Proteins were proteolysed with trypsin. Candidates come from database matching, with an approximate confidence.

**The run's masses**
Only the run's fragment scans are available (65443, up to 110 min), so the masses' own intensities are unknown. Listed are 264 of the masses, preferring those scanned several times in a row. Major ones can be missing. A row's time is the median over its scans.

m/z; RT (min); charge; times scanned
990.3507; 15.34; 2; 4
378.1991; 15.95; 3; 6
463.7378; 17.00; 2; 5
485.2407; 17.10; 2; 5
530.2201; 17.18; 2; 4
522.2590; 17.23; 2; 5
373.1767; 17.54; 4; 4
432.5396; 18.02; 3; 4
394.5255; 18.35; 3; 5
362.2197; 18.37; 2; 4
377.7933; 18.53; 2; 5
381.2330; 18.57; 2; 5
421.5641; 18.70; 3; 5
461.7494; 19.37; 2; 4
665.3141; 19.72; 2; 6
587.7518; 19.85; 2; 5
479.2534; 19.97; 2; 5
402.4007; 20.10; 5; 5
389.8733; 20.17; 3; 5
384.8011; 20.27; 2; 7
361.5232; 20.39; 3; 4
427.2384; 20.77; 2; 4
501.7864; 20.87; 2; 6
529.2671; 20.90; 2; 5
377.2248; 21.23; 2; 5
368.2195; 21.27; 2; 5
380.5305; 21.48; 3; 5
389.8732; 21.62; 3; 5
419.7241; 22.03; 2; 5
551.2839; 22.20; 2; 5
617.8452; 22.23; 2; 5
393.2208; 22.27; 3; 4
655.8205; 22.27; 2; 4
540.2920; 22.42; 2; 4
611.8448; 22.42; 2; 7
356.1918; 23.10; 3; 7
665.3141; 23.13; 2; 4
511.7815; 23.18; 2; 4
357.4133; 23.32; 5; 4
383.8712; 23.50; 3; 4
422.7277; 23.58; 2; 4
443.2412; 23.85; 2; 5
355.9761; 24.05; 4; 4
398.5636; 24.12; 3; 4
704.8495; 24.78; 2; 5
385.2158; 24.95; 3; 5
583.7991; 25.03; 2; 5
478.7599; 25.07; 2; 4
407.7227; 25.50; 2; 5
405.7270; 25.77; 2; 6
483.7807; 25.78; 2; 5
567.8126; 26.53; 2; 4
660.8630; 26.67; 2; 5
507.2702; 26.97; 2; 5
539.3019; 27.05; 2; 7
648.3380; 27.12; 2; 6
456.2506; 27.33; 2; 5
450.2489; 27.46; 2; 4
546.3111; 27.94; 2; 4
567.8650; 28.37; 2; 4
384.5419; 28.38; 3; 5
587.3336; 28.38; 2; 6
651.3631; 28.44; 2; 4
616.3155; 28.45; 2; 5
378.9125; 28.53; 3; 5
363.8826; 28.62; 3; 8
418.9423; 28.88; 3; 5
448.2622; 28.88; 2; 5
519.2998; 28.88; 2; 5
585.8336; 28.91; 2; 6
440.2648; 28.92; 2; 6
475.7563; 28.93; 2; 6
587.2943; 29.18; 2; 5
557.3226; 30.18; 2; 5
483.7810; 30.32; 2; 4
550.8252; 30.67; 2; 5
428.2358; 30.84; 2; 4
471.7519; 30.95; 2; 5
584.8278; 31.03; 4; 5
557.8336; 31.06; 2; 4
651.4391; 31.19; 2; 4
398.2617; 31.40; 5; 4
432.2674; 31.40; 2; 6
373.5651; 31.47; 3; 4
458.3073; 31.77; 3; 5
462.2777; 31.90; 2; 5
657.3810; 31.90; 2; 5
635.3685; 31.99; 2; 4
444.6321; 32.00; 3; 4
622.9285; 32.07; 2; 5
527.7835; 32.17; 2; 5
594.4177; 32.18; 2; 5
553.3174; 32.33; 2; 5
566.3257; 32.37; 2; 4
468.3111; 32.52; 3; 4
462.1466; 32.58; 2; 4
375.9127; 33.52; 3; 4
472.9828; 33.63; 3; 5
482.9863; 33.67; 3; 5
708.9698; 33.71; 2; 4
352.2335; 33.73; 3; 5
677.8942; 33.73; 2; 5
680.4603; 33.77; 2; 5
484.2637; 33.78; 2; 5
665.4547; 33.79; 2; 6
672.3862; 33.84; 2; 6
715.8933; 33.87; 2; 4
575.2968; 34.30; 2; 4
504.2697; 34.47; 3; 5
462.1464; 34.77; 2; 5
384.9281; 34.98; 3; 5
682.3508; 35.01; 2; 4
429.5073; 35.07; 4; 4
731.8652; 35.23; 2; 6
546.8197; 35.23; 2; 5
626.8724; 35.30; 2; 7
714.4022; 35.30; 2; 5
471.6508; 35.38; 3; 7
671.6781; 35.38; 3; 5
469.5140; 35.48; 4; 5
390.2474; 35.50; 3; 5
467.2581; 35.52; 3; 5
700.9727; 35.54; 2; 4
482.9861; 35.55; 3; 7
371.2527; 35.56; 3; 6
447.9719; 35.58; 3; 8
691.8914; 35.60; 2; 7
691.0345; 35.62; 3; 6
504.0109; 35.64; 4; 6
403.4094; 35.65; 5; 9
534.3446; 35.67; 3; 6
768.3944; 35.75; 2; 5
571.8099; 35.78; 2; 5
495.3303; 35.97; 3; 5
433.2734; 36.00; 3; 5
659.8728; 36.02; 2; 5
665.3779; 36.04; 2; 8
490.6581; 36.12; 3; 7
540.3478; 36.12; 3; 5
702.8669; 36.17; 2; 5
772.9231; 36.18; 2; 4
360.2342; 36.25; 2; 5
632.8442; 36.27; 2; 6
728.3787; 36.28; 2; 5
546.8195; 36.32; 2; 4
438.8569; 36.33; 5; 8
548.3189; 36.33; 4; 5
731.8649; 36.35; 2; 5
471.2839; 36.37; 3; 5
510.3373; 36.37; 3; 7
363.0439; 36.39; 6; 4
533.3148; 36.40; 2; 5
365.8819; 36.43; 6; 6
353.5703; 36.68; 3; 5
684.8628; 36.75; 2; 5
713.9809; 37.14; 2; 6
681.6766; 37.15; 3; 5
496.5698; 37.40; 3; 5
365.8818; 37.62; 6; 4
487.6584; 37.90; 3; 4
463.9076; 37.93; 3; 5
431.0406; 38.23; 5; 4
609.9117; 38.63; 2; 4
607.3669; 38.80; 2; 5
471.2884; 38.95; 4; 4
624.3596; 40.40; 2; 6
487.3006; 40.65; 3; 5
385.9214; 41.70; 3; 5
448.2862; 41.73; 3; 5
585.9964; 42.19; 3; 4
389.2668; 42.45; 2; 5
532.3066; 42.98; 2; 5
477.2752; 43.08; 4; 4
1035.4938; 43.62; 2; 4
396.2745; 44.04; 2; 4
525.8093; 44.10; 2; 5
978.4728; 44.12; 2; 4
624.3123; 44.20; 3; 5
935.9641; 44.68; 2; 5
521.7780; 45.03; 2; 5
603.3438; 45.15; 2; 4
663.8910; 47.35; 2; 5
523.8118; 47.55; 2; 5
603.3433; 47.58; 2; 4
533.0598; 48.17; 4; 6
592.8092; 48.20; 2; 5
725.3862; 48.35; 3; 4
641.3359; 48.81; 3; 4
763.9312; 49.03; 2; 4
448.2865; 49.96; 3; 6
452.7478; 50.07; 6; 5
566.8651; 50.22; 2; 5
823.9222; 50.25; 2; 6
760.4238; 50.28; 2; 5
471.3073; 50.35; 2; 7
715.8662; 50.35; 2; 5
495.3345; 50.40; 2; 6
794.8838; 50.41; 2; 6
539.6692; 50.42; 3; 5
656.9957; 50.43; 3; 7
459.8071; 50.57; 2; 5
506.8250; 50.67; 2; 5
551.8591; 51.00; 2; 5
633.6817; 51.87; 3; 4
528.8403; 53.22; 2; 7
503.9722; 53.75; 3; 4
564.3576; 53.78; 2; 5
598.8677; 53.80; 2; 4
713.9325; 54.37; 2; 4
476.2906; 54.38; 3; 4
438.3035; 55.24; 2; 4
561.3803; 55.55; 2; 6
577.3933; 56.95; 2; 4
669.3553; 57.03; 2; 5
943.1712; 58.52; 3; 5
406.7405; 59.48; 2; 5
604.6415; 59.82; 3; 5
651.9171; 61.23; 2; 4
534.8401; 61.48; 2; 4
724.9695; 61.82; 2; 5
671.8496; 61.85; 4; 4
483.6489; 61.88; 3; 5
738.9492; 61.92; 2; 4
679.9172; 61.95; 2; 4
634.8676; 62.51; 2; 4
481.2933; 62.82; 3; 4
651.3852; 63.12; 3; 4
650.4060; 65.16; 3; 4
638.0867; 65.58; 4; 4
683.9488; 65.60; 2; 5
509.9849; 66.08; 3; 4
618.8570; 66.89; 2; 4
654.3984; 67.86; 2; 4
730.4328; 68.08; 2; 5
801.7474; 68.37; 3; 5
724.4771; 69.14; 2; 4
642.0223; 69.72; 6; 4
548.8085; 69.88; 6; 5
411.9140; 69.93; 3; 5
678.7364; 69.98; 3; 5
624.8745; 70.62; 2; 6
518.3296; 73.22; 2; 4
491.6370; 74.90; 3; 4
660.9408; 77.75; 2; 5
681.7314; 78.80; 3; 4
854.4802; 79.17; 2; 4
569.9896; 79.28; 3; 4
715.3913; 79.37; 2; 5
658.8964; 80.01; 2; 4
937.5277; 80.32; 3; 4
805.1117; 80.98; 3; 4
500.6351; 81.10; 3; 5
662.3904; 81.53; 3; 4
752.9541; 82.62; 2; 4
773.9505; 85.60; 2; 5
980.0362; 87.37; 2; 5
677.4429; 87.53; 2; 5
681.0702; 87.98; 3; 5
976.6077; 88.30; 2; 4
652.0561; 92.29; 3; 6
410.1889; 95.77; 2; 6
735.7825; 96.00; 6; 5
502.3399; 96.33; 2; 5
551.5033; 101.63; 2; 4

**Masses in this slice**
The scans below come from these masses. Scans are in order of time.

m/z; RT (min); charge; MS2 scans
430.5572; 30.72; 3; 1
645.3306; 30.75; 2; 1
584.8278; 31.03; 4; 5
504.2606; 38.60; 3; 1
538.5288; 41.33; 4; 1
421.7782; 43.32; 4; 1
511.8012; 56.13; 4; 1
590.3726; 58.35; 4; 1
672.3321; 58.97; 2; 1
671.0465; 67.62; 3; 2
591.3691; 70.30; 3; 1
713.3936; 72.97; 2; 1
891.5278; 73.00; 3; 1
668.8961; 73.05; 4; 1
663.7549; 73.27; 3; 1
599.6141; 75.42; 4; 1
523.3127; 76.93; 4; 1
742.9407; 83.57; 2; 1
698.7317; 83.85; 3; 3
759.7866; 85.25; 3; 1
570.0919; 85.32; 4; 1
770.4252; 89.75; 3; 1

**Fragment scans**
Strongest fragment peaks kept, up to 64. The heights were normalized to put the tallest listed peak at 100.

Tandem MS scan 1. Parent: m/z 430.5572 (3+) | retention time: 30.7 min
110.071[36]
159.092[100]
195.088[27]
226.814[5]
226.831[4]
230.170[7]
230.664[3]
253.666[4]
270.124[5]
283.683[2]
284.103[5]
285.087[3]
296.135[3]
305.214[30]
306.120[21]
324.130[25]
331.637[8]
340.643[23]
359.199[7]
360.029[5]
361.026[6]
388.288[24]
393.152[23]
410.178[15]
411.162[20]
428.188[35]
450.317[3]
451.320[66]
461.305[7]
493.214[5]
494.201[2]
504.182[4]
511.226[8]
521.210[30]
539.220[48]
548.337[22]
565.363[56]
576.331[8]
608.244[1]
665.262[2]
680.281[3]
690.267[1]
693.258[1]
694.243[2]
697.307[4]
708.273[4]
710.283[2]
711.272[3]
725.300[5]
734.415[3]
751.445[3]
Possible peptides:
- HGESQWNK[+304.2071] (prob. 0.99)
Fragment ions: 110.07 is imm. H, 159.09 is imm. W, 195.09 is b2, 296.14 is a3, 305.21 is intact tag, 306.12 is b3-H2O, 324.13 is b3, 393.15 is b4-H2O, 411.16 is b4, 451.32 is y1, 511.23 is a5, 521.21 is b5-H2O, 539.22 is b5, 548.34 is y2-NH3, 565.36 is y2, 697.31 is a6, 708.27 is b6-NH3, 725.30 is b6, 734.42 is y3-NH3, 751.45 is y3

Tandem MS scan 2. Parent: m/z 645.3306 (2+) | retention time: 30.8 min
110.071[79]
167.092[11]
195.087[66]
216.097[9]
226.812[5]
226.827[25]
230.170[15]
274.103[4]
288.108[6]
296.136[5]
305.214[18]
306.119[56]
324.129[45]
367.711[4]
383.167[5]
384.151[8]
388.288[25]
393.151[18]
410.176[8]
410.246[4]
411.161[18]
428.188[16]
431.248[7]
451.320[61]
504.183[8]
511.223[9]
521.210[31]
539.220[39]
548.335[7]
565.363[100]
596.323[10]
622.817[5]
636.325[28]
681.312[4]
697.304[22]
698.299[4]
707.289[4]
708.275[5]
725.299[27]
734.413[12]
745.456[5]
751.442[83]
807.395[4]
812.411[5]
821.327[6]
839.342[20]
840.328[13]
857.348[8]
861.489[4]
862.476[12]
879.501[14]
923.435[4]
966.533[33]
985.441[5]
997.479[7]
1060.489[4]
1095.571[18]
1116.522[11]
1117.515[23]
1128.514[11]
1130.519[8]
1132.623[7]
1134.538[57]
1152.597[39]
Same neutral mass as scan 1, at another charge and at about the same time. Shared peaks include scan 1's b2, b3, b4, b5, b6, y1, y2 and y3.
Possible peptides:
- HGESQWNK[+304.2071] (prob. 0.99)
Fragment ions: 110.07 is imm. H, 167.09 is a2, 195.09 is b2, 216.10 is internal SQ, 274.10 is internal GES, 296.14 is a3, 305.21 is intact tag, 306.12 is b3-H2O, 324.13 is b3, 383.17 is a4, 393.15 is b4-H2O, 411.16 is b4, 451.32 is y1, 511.22 is a5, 521.21 is b5-H2O, 539.22 is b5, 548.34 is y2-NH3, 565.36 is y2, 636.33 is precursor-H2O^2, 697.30 is a6, 707.29 is b6-H2O, 708.28 is b6-NH3, 725.30 is b6, 734.41 is y3-NH3, 751.44 is y3, 821.33 is b7-H2O, 839.34 is b7, 861.49 is y4-H2O, 862.48 is y4-NH3, 879.50 is y4, 966.53 is y5, 1095.57 is y6, 1152.60 is y7

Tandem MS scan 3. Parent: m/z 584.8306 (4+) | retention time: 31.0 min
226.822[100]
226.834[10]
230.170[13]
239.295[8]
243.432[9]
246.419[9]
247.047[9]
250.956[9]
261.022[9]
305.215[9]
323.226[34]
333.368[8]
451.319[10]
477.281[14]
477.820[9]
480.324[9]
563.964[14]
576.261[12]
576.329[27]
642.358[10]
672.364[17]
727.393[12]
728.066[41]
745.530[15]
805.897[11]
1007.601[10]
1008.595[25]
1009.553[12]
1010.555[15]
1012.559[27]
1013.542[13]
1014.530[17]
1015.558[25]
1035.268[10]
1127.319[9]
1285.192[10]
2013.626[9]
Possible peptides: not identified

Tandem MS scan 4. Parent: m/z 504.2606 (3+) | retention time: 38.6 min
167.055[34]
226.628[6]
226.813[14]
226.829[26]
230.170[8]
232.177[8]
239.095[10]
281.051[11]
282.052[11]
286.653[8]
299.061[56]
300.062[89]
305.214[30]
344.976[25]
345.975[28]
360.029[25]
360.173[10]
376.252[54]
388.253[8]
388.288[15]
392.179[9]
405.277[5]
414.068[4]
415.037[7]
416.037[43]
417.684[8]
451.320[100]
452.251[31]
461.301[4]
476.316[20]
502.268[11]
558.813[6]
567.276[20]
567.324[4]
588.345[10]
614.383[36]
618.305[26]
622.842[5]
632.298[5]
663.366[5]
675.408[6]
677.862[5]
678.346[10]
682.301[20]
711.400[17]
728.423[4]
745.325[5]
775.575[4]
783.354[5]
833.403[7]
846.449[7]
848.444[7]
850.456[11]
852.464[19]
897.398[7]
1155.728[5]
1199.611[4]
Possible peptides:
- [+304.2071]-M[+15.9949]DDTNYK[+304.2071] (prob. 0.99)
Fragment ions: 305.21 is intact tag, 451.32 is y1, 452.25 is b1, 567.28 is b2, 614.38 is y2, 618.31 is b3-CH4SO, 682.30 is b3, 711.40 is y3-NH3, 728.42 is y3, 783.35 is b4, 897.40 is b5

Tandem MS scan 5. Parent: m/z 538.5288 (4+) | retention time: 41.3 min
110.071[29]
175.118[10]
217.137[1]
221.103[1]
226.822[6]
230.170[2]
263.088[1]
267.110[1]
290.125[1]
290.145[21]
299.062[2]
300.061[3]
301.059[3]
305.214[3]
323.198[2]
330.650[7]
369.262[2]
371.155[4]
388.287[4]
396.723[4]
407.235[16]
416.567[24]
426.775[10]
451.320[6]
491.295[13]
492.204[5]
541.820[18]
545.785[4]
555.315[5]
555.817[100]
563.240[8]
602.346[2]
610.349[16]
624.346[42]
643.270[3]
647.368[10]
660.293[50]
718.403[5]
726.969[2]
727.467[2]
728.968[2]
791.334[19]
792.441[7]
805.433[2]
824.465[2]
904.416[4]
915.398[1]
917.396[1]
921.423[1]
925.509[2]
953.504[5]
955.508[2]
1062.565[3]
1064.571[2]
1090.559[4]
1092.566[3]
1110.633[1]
Possible peptides:
- [+304.2071]-K[+304.2071]DEEHIMPASDDR (prob. 0.99)
Fragment ions: 110.07 is imm. H, 175.12 is y1, 267.11 is internal EH, 290.15 is y2, 305.21 is intact tag, 330.65 is y6^2, 369.26 is b1^2, 371.16 is internal PASD, 416.57 is b5^3, 426.78 is b2^2, 491.30 is b3^2, 492.20 is y4, 555.82 is b4^2, 563.24 is y5, 624.35 is b5^2, 643.27 is y6-NH3, 660.29 is y6, 791.33 is y7, 904.42 is y8, 1110.63 is b4

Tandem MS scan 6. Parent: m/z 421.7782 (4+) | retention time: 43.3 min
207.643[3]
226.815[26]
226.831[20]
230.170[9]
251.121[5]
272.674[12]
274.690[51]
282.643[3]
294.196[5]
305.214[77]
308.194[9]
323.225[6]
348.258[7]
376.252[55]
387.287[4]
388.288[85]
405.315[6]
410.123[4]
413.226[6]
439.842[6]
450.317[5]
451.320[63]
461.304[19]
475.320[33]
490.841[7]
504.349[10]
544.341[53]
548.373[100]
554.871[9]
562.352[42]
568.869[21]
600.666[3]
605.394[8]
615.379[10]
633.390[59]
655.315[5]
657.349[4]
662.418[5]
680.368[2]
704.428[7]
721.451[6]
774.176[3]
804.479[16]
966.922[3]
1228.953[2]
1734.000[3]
Possible peptides:
- [+304.2071]-AVSAAK[+304.2071]PK[+304.2071] (prob. 0.99)
Fragment ions: 274.69 is y2^2, 305.21 is intact tag, 348.26 is a1, 376.25 is b1, 451.32 is y1, 475.32 is b2, 490.84 is y3^2, 504.35 is internal AK[+304.2071], 544.34 is b3-H2O, 548.37 is y2, 562.35 is b3, 568.87 is b6^2, 605.39 is y6^2, 615.38 is b4-H2O, 633.39 is b4, 662.42 is internal SAAK[+304.2071], 704.43 is b5

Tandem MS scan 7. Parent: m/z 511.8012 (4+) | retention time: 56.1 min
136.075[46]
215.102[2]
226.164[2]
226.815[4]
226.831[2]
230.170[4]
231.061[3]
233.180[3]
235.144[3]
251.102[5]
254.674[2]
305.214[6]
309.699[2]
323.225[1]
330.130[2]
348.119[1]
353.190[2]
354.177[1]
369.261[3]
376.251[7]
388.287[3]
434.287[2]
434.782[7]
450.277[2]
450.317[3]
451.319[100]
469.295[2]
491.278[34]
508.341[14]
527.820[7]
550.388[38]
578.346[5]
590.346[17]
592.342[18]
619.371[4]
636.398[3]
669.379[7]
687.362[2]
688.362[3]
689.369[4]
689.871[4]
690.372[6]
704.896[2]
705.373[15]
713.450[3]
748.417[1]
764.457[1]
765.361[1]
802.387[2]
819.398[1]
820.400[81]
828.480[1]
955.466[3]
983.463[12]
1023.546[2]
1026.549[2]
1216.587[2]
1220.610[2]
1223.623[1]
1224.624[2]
Possible peptides:
- [+304.2071]-K[+304.2071]MWEPGAQGK[+304.2071] (prob. 0.99)
Fragment ions: 226.16 is y1^2, 254.67 is y2^2, 305.21 is intact tag, 354.18 is internal PGAQ, 369.26 is b1^2, 434.78 is b2^2, 451.32 is y1, 508.34 is y2, 527.82 is b3^2, 592.34 is b4^2, 619.37 is y3-NH3, 636.40 is y3, 669.38 is b6^2, 704.90 is b7^2, 764.46 is y5
Apparently also in the isolation window: [+304.2071]-ADVDDYVK[+304.2071] (3+), giving 491.28 is b2, 550.39 is y2, 590.35 is b3, 705.37 is b4, 713.45 is y3, 820.40 is b5, 828.48 is y4, 983.46 is b6

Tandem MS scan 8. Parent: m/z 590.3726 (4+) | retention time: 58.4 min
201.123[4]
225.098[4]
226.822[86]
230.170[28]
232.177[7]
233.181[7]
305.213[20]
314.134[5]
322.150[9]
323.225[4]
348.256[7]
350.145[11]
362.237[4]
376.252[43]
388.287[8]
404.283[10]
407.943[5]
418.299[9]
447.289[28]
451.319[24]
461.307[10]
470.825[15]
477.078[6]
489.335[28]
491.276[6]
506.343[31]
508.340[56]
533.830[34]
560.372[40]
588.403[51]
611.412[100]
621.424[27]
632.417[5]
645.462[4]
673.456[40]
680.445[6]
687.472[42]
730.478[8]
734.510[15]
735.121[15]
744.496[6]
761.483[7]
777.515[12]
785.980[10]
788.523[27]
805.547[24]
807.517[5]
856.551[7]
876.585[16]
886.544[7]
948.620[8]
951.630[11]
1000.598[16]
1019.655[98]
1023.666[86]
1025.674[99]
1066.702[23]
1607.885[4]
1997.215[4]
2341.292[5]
Possible peptides:
- [+304.2071]-AIVVTPDHPLAGK[+304.2071]K[+304.2071] (prob. 0.95)
Fragment ions: 305.21 is intact tag, 314.13 is internal TPD, 348.26 is a1, 350.15 is internal PDH, 376.25 is b1, 407.94 is y6^3, 451.32 is y1, 470.83 is y3^2, 489.34 is b2, 506.34 is y4^2, 588.40 is b3, 611.41 is y6^2, 687.47 is b4, 785.98 is y9^2, 788.52 is b5, 1000.60 is b7

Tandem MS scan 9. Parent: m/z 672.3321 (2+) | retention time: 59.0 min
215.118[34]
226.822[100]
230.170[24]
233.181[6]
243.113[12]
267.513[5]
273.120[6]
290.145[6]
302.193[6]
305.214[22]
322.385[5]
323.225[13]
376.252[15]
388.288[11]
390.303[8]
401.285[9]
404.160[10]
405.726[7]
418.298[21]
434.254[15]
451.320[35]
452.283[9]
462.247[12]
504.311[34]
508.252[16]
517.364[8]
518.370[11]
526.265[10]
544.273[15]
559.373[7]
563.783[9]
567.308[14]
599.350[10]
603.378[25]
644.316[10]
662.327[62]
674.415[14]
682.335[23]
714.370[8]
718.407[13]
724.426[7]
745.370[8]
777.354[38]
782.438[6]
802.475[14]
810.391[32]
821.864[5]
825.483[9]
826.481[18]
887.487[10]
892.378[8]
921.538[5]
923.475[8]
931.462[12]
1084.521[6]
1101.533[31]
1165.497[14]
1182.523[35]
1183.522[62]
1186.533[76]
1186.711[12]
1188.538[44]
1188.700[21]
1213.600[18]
Possible peptides:
- [+304.2071]-FDDQIMDR (prob. 0.99)
Fragment ions: 273.12 is y2-NH3, 290.15 is y2, 305.21 is intact tag, 404.16 is y3-NH3, 452.28 is b1, 567.31 is b2, 644.32 is y5-H2O, 662.33 is y5, 682.34 is b3, 777.35 is y6, 810.39 is b4, 892.38 is y7, 923.48 is b5
Apparently also in the isolation window: [+304.2071]-AQVAQIAGK[+304.2071]PSSEVSMIHAR (4+), giving 504.31 is b2, 603.38 is b3, 674.42 is b4, 714.37 is y6, 802.48 is b5, 1213.60 is y11

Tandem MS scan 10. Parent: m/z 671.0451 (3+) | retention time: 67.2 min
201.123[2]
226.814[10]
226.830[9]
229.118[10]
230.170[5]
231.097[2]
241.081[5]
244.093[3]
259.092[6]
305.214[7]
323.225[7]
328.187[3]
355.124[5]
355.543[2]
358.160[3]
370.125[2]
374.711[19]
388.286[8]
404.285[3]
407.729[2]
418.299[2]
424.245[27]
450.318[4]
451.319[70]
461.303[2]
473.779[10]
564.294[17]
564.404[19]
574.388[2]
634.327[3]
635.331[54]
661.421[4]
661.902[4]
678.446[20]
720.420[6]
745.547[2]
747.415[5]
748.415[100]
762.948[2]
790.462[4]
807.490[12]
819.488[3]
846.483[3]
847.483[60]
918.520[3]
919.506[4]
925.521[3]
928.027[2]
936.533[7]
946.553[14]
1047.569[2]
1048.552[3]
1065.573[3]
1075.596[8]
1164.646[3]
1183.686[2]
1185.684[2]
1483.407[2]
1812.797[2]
Possible peptides:
- [+304.2071]-SGDALVVEEENLK[+304.2071] (prob. 0.99)
Fragment ions: 201.12 is internal VE-CO, 229.12 is internal VE, 231.10 is internal EE-CO, 241.08 is internal EE-H2O, 244.09 is internal EN, 259.09 is internal EE, 305.21 is intact tag, 328.19 is internal VVE, 358.16 is internal VEE, 451.32 is y1, 564.29 is b3, 564.40 is y2, 635.33 is b4, 661.42 is y3-NH3, 678.45 is y3, 720.42 is a5, 748.42 is b5, 790.46 is y4-NH3, 807.49 is y4, 819.49 is a6, 847.48 is b6, 918.52 is y5-H2O, 919.51 is y5-NH3, 936.53 is y5, 946.55 is b7, 1047.57 is y6-H2O, 1048.55 is y6-NH3, 1065.57 is y6, 1075.60 is b8, 1164.65 is y7

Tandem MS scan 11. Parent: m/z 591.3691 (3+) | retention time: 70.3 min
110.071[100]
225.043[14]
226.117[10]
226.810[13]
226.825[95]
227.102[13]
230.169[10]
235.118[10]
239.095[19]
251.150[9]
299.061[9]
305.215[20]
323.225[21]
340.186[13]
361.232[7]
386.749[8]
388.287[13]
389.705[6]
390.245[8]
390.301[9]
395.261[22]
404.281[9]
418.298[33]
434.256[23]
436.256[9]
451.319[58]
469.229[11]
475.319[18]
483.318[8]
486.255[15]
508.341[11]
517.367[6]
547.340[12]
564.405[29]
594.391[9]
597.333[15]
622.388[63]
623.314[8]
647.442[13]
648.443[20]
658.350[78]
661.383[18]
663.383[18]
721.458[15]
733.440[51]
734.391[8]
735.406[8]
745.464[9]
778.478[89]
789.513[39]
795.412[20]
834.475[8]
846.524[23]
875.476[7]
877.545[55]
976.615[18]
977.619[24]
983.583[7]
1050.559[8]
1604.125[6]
Possible peptides:
- [+304.2071]-LISDLHPQLK[+304.2071] (prob. 0.99)
Fragment ions: 110.07 is imm. H, 305.22 is intact tag, 386.75 is y4-NH3^2, 390.30 is a1, 395.26 is y4^2, 418.30 is b1, 451.32 is y1, 564.41 is y2, 733.44 is b4, 789.51 is y4, 846.52 is b5, 983.58 is b6

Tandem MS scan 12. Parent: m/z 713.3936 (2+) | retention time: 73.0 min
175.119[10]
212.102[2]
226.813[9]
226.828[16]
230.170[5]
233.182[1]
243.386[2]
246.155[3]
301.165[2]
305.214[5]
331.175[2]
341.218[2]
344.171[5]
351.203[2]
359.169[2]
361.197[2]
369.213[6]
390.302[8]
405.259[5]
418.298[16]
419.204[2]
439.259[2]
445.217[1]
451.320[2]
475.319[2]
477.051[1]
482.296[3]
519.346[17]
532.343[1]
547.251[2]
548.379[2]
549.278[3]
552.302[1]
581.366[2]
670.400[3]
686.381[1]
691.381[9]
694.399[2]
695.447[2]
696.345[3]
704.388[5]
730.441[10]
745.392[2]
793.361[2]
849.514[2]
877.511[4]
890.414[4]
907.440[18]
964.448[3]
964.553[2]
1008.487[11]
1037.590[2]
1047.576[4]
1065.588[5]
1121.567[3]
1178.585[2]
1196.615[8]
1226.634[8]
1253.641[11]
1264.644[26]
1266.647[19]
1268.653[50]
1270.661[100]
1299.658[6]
Possible peptides:
- [+304.2071]-LTPNFSTWR (prob. 0.99)
Fragment ions: 175.12 is y1, 305.21 is intact tag, 344.17 is y2-NH3, 359.17 is internal PNF, 361.20 is y2, 390.30 is a1, 418.30 is b1, 445.22 is y3-NH3, 519.35 is b2, 547.25 is internal PNFST, 549.28 is y4, 696.35 is y5, 704.39 is precursor-H2O^2, 730.44 is b4, 793.36 is y6-NH3, 849.51 is a5, 877.51 is b5, 890.41 is y7-NH3, 907.44 is y7, 1008.49 is y8, 1037.59 is a7, 1047.58 is b7-H2O, 1065.59 is b7

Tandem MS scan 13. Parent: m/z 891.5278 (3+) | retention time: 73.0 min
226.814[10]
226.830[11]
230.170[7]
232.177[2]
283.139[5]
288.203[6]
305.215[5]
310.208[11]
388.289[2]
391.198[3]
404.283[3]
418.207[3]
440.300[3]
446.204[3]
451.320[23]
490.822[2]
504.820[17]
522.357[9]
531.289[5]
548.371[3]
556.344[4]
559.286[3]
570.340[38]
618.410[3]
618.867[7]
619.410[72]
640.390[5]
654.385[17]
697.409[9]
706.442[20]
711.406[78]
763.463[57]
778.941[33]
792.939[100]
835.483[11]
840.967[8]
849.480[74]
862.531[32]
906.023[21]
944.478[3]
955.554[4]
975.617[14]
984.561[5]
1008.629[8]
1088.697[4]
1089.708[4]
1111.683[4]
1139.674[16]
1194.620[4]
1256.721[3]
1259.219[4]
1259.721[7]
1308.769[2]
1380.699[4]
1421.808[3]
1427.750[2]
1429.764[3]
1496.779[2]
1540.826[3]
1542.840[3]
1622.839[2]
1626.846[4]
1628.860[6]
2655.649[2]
Possible peptides:
- [+304.2071]-AK[+304.2071]AEMPANYLIVGSPAK[+304.2071] (prob. 0.99)
Fragment ions: 283.14 is internal PAN, 305.22 is intact tag, 310.21 is y3^2, 391.20 is internal NYL, 440.30 is b3^2, 446.20 is internal PANY, 451.32 is y1, 504.82 is b4^2, 522.36 is y2, 559.29 is internal PANYL, 570.34 is b5^2, 618.87 is b6^2, 619.41 is y3, 654.39 is b7^2, 706.44 is y4, 711.41 is b8^2, 763.46 is y5, 792.94 is b9^2, 840.97 is b10-NH3^2, 849.48 is b10^2, 862.53 is y6, 906.02 is b11^2, 955.55 is b12^2, 975.62 is y7, 1008.63 is b4, 1088.70 is y8, 1089.71 is y8+i, 1111.68 is a5, 1139.67 is b5, 1421.81 is b8
Apparently also in the isolation window: [+304.2071]-VWHILQGDQDLR (2+), giving 288.20 is y2, 531.29 is y4, 944.48 is y8, 1194.62 is y10, 1380.70 is y11, 1496.78 is b10

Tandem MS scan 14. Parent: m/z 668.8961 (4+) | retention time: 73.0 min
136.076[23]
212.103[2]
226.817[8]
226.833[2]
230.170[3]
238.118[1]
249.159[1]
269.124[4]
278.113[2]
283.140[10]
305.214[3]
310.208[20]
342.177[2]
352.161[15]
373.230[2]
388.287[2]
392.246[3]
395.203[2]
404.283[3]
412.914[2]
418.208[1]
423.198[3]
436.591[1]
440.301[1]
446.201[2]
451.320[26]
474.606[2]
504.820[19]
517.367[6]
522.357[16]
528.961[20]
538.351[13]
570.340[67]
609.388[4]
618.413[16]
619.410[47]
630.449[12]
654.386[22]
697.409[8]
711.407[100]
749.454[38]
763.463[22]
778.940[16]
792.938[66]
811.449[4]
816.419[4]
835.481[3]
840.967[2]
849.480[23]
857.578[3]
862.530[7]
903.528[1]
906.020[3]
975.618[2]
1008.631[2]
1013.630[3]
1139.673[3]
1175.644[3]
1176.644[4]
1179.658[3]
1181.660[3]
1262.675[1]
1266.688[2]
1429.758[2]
The same neutral mass as scan 13, at another charge and at about the same time. Recurring here: that scan's b11^2, y1, y2, y3, y3^2, y5, y6 and y7.
Possible peptides:
- [+304.2071]-AK[+304.2071]AEMPANYLIVGSPAK[+304.2071] (prob. 0.99)
Fragment ions: 136.08 is imm. Y, 278.11 is internal NY, 283.14 is internal PAN, 305.21 is intact tag, 310.21 is y3^2, 373.23 is y5-H2O^2, 440.30 is b3^2, 446.20 is internal PANY, 451.32 is y1, 504.82 is b4^2, 522.36 is y2, 570.34 is b5^2, 619.41 is y3, 654.39 is b7^2, 711.41 is b8^2, 763.46 is y5, 792.94 is b9^2, 840.97 is b10-NH3^2, 849.48 is b10^2, 862.53 is y6, 906.02 is b11^2, 975.62 is y7, 1008.63 is b4, 1139.67 is b5
Apparently also in the isolation window: [+304.2071]-VILLNSSYDSASK[+304.2071] (3+), giving 517.37 is b2, 538.35 is y2, 609.39 is y3, 630.45 is b3, 811.45 is y5, 857.58 is b5

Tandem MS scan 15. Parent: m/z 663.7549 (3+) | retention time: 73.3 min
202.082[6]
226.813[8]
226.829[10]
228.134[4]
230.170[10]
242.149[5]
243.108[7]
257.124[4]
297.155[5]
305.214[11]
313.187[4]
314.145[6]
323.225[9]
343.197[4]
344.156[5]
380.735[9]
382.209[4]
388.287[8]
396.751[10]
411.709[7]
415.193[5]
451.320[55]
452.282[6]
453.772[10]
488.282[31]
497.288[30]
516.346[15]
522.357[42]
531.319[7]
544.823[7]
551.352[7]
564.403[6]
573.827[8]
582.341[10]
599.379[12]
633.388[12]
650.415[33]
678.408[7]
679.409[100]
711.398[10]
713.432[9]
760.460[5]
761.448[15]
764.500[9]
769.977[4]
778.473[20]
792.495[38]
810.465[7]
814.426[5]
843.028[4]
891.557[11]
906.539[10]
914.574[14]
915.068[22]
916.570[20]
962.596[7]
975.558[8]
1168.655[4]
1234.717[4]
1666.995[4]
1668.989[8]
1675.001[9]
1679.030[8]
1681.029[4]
Possible peptides:
- [+304.2071]-FVVK[+304.2071]DVEIK[+304.2071] (prob. 0.60)
Fragment ions: 305.21 is intact tag, 451.32 is y1, 452.28 is b1, 551.35 is b2, 564.40 is y2, 599.38 is b5^2, 650.42 is b3, 713.43 is b7^2, 769.98 is b8^2

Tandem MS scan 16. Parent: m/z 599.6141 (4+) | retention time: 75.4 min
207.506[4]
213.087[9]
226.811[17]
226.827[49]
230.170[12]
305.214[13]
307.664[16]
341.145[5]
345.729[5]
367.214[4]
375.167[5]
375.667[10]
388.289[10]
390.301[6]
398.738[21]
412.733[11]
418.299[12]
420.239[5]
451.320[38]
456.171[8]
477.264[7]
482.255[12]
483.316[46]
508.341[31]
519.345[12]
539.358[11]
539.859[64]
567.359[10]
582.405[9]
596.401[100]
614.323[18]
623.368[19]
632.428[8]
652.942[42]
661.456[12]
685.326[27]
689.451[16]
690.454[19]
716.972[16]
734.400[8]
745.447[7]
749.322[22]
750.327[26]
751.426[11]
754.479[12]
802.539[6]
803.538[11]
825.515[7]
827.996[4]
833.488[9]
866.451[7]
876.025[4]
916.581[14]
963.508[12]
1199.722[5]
Possible peptides:
- [+304.2071]-IK[+304.2071]DLILQPDQDGK[+304.2071] (prob. 0.99)
Fragment ions: 213.09 is internal PD, 305.21 is intact tag, 341.15 is internal QPD, 367.21 is y4-H2O^2, 390.30 is a1, 418.30 is b1, 451.32 is y1, 456.17 is internal PDQD, 482.26 is y6^2, 483.32 is b3^2, 508.34 is y2, 539.86 is b4^2, 596.40 is b5^2, 623.37 is y3, 652.94 is b6^2, 716.97 is b7^2, 734.40 is y4-NH3, 751.43 is y4, 866.45 is y5, 963.51 is y6

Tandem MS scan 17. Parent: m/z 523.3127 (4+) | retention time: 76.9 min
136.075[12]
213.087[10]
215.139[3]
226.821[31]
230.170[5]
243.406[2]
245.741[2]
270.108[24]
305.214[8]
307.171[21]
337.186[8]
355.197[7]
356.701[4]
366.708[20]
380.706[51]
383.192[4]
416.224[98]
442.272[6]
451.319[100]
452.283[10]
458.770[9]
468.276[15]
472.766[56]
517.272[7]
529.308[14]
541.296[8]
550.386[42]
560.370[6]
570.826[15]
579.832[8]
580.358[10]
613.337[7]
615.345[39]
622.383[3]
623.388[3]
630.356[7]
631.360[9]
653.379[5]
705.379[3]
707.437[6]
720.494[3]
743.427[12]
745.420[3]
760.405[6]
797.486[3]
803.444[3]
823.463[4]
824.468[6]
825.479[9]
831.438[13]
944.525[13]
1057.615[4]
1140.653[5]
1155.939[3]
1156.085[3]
Possible peptides:
- [+304.2071]-HGNFALLTPDGLVK[+304.2071] (prob. 0.99)
Fragment ions: 213.09 is internal PD, 215.14 is internal LT, 270.11 is internal PDG, 305.21 is intact tag, 307.17 is b3^2, 380.71 is b4^2, 383.19 is internal PDGL, 416.22 is b5^2, 442.27 is b1, 451.32 is y1, 472.77 is b6^2, 529.31 is b7^2, 550.39 is y2, 570.83 is b8-H2O^2, 579.83 is b8^2, 613.34 is b3, 705.38 is b11-H2O^2, 720.49 is y4, 760.41 is b4, 803.44 is a5, 831.44 is b5, 944.53 is b6, 1057.62 is b7, 1140.65 is b8-H2O
Apparently also in the isolation window: [+304.2071]-FIGSGGILDVQR (3+), giving 517.27 is y4, 622.38 is b3, 630.36 is y5, 823.46 is b6

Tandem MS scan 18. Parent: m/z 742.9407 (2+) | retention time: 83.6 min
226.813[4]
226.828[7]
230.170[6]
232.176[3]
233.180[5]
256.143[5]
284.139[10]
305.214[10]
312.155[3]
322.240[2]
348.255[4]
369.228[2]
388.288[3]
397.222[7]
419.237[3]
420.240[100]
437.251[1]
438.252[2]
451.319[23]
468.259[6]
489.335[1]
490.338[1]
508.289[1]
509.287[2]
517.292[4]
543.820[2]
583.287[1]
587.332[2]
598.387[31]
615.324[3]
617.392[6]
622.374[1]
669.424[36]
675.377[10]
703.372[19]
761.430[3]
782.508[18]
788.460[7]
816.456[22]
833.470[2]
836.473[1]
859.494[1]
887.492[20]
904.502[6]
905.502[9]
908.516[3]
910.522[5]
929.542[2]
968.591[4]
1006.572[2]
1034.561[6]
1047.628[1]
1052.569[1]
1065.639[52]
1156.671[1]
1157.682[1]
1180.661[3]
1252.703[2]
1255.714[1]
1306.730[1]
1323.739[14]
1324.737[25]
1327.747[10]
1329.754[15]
Possible peptides:
- [+304.2071]-DPWLAFK[+304.2071] (prob. 0.99)
Fragment ions: 256.14 is internal PW-CO, 284.14 is internal PW, 305.21 is intact tag, 397.22 is internal PWL, 420.24 is b1, 451.32 is y1, 468.26 is internal PWLA, 517.29 is b2, 598.39 is y2, 615.32 is internal PWLAF, 669.42 is y3, 675.38 is a3, 703.37 is b3, 782.51 is y4, 788.46 is a4, 816.46 is b4, 859.49 is a5, 887.49 is b5, 968.59 is y5, 1006.57 is a6, 1034.56 is b6, 1065.64 is y6

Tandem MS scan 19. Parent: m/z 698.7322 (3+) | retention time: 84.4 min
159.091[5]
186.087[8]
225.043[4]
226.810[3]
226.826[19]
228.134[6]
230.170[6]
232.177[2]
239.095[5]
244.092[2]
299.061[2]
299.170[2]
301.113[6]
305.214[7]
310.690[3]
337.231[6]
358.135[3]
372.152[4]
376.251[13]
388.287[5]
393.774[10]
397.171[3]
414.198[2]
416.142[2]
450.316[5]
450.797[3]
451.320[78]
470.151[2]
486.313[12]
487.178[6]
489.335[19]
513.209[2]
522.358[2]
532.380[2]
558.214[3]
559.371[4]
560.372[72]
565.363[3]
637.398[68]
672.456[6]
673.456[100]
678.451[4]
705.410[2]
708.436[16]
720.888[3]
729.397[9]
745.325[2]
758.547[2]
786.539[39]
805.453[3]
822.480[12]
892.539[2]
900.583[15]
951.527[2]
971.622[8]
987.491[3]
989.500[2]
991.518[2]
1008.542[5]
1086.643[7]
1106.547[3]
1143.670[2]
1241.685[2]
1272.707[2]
Possible peptides:
- [+304.2071]-ALALLNAN[+0.9840]GENAWK[+304.2071] (prob. 0.99)
Fragment ions: 159.09 is imm. W, 186.09 is internal NA, 228.13 is internal LN, 244.09 is internal EN, 299.17 is internal LNA, 301.11 is internal NAN[+0.9840], 305.21 is intact tag, 310.69 is y2-NH3^2, 358.14 is internal NAN[+0.9840]G, 372.15 is internal GENA, 376.25 is b1, 414.20 is internal LNAN[+0.9840], 416.14 is internal N[+0.9840]GEN, 451.32 is y1, 489.34 is b2, 532.38 is a3, 560.37 is b3, 637.40 is y2, 673.46 is b4, 708.44 is y3, 758.55 is a5, 786.54 is b5, 805.45 is y4-NH3, 822.48 is y4, 900.58 is b6, 951.53 is y5, 971.62 is b7, 991.52 is y6-NH3, 1008.54 is y6, 1086.64 is b8, 1106.55 is y7-NH3, 1143.67 is b9, 1272.71 is b10

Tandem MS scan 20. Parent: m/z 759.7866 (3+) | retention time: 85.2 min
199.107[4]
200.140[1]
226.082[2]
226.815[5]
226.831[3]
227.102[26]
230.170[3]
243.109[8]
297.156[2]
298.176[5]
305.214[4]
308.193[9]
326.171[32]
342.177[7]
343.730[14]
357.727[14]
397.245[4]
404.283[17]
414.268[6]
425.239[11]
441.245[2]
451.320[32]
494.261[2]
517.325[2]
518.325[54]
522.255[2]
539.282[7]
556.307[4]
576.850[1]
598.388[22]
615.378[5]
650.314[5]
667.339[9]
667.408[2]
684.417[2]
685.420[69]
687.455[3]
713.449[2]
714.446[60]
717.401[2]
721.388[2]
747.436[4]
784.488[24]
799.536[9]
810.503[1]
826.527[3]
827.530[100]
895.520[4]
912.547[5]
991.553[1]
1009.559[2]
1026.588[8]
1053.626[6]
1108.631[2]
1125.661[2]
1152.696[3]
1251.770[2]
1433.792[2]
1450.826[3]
Possible peptides:
- [+304.2071]-VNPVIPEVVNQVSFK[+304.2071] (prob. 0.99)
Fragment ions: 199.11 is internal PE-CO, 227.10 is internal PE, 243.11 is internal NQ, 305.21 is intact tag, 326.17 is internal PEV, 342.18 is internal VNQ, 404.28 is b1, 425.24 is internal PEVV, 441.25 is internal VVNQ, 451.32 is y1, 518.33 is b2, 539.28 is internal PEVVN, 598.39 is y2, 615.38 is b3, 667.34 is internal PEVVNQ, 667.41 is y3-H2O, 685.42 is y3, 714.45 is b4, 717.40 is y10-NH3^2, 784.49 is y4, 799.54 is a5, 810.50 is b5-NH3, 827.53 is b5, 895.52 is y5-NH3, 912.55 is y5, 1009.56 is y6-NH3, 1026.59 is y6, 1053.63 is b7, 1108.63 is y7-NH3, 1125.66 is y7, 1152.70 is b8, 1251.77 is b9, 1433.79 is y10-NH3, 1450.83 is y10

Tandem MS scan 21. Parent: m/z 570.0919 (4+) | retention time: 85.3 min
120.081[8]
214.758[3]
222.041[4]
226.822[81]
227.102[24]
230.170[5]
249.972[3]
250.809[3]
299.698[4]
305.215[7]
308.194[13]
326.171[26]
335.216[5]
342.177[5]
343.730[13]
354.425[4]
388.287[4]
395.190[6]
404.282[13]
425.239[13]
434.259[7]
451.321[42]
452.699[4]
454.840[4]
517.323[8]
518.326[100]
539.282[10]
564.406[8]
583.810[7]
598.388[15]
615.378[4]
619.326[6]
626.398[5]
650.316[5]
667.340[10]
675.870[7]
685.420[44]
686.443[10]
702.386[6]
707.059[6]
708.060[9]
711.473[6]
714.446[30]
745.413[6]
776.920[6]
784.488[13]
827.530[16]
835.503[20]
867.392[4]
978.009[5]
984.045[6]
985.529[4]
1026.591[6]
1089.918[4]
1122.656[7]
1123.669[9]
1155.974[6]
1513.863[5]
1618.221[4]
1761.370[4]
Same neutral mass as scan 20, at another charge and at about the same time. Shared peaks include that scan's b3, b4, b5, y1, y2, y3, y4 and y6.
Possible peptides:
- [+304.2071]-VNPVIPEVVNQVSFK[+304.2071] (prob. 0.99)
Fragment ions: 120.08 is imm. F, 227.10 is internal PE, 299.70 is y2^2, 305.22 is intact tag, 326.17 is internal PEV, 342.18 is internal VNQ, 404.28 is b1, 425.24 is internal PEVV, 451.32 is y1, 518.33 is b2, 539.28 is internal PEVVN, 598.39 is y2, 615.38 is b3, 667.34 is internal PEVVNQ, 685.42 is y3, 714.45 is b4, 784.49 is y4, 827.53 is b5, 1026.59 is y6

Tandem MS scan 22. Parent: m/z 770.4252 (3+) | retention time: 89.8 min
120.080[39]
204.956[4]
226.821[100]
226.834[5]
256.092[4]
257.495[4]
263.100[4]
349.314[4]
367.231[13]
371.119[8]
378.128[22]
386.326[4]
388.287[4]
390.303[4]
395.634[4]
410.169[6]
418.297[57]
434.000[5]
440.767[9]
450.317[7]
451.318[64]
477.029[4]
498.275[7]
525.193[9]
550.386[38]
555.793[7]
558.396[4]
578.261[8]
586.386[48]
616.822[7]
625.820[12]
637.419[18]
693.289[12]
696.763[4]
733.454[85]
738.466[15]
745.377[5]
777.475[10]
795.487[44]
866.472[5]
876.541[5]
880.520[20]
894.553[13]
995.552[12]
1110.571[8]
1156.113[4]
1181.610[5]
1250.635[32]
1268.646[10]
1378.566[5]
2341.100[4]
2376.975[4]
Possible peptides:
- [+304.2071]-LPAFFDDASFVGTSVK[+304.2071] (prob. 0.99)
Fragment ions: 120.08 is imm. F, 263.10 is internal FD, 378.13 is internal FDD, 390.30 is a1, 410.17 is internal FFD, 418.30 is b1, 451.32 is y1, 525.19 is internal FFDD, 550.39 is y2, 558.40 is a3, 578.26 is internal PAFFD, 586.39 is b3, 637.42 is y3, 693.29 is internal PAFFDD, 733.45 is b4, 738.47 is y4, 777.48 is y5-H2O, 795.49 is y5, 876.54 is y6-H2O, 880.52 is b5, 894.55 is y6, 995.55 is b6, 1110.57 is b7, 1181.61 is b8, 1250.64 is b9-H2O, 1268.65 is b9

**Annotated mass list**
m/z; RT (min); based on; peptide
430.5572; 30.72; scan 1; HGESQWNK[+304.2071]
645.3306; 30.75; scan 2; HGESQWNK[+304.2071]
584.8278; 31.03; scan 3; unknown
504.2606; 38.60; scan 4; [+304.2071]-M[+15.9949]DDTNYK[+304.2071]
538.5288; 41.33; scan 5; [+304.2071]-K[+304.2071]DEEHIMPASDDR
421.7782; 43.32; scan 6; [+304.2071]-AVSAAK[+304.2071]PK[+304.2071]
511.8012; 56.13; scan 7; [+304.2071]-K[+304.2071]MWEPGAQGK[+304.2071]
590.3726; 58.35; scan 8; [+304.2071]-AIVVTPDHPLAGK[+304.2071]K[+304.2071]
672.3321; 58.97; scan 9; [+304.2071]-FDDQIMDR
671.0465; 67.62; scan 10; [+304.2071]-SGDALVVEEENLK[+304.2071]
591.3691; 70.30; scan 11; [+304.2071]-LISDLHPQLK[+304.2071]
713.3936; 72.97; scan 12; [+304.2071]-LTPNFSTWR
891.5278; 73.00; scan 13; [+304.2071]-AK[+304.2071]AEMPANYLIVGSPAK[+304.2071]
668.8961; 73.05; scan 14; [+304.2071]-AK[+304.2071]AEMPANYLIVGSPAK[+304.2071]
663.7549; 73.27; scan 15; [+304.2071]-FVVK[+304.2071]DVEIK[+304.2071] (uncertain)
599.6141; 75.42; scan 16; [+304.2071]-IK[+304.2071]DLILQPDQDGK[+304.2071]
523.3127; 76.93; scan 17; [+304.2071]-HGNFALLTPDGLVK[+304.2071]
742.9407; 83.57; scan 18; [+304.2071]-DPWLAFK[+304.2071]
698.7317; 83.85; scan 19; [+304.2071]-ALALLNAN[+0.9840]GENAWK[+304.2071]
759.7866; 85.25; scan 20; [+304.2071]-VNPVIPEVVNQVSFK[+304.2071]
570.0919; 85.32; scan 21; [+304.2071]-VNPVIPEVVNQVSFK[+304.2071]
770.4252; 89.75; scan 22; [+304.2071]-LPAFFDDASFVGTSVK[+304.2071]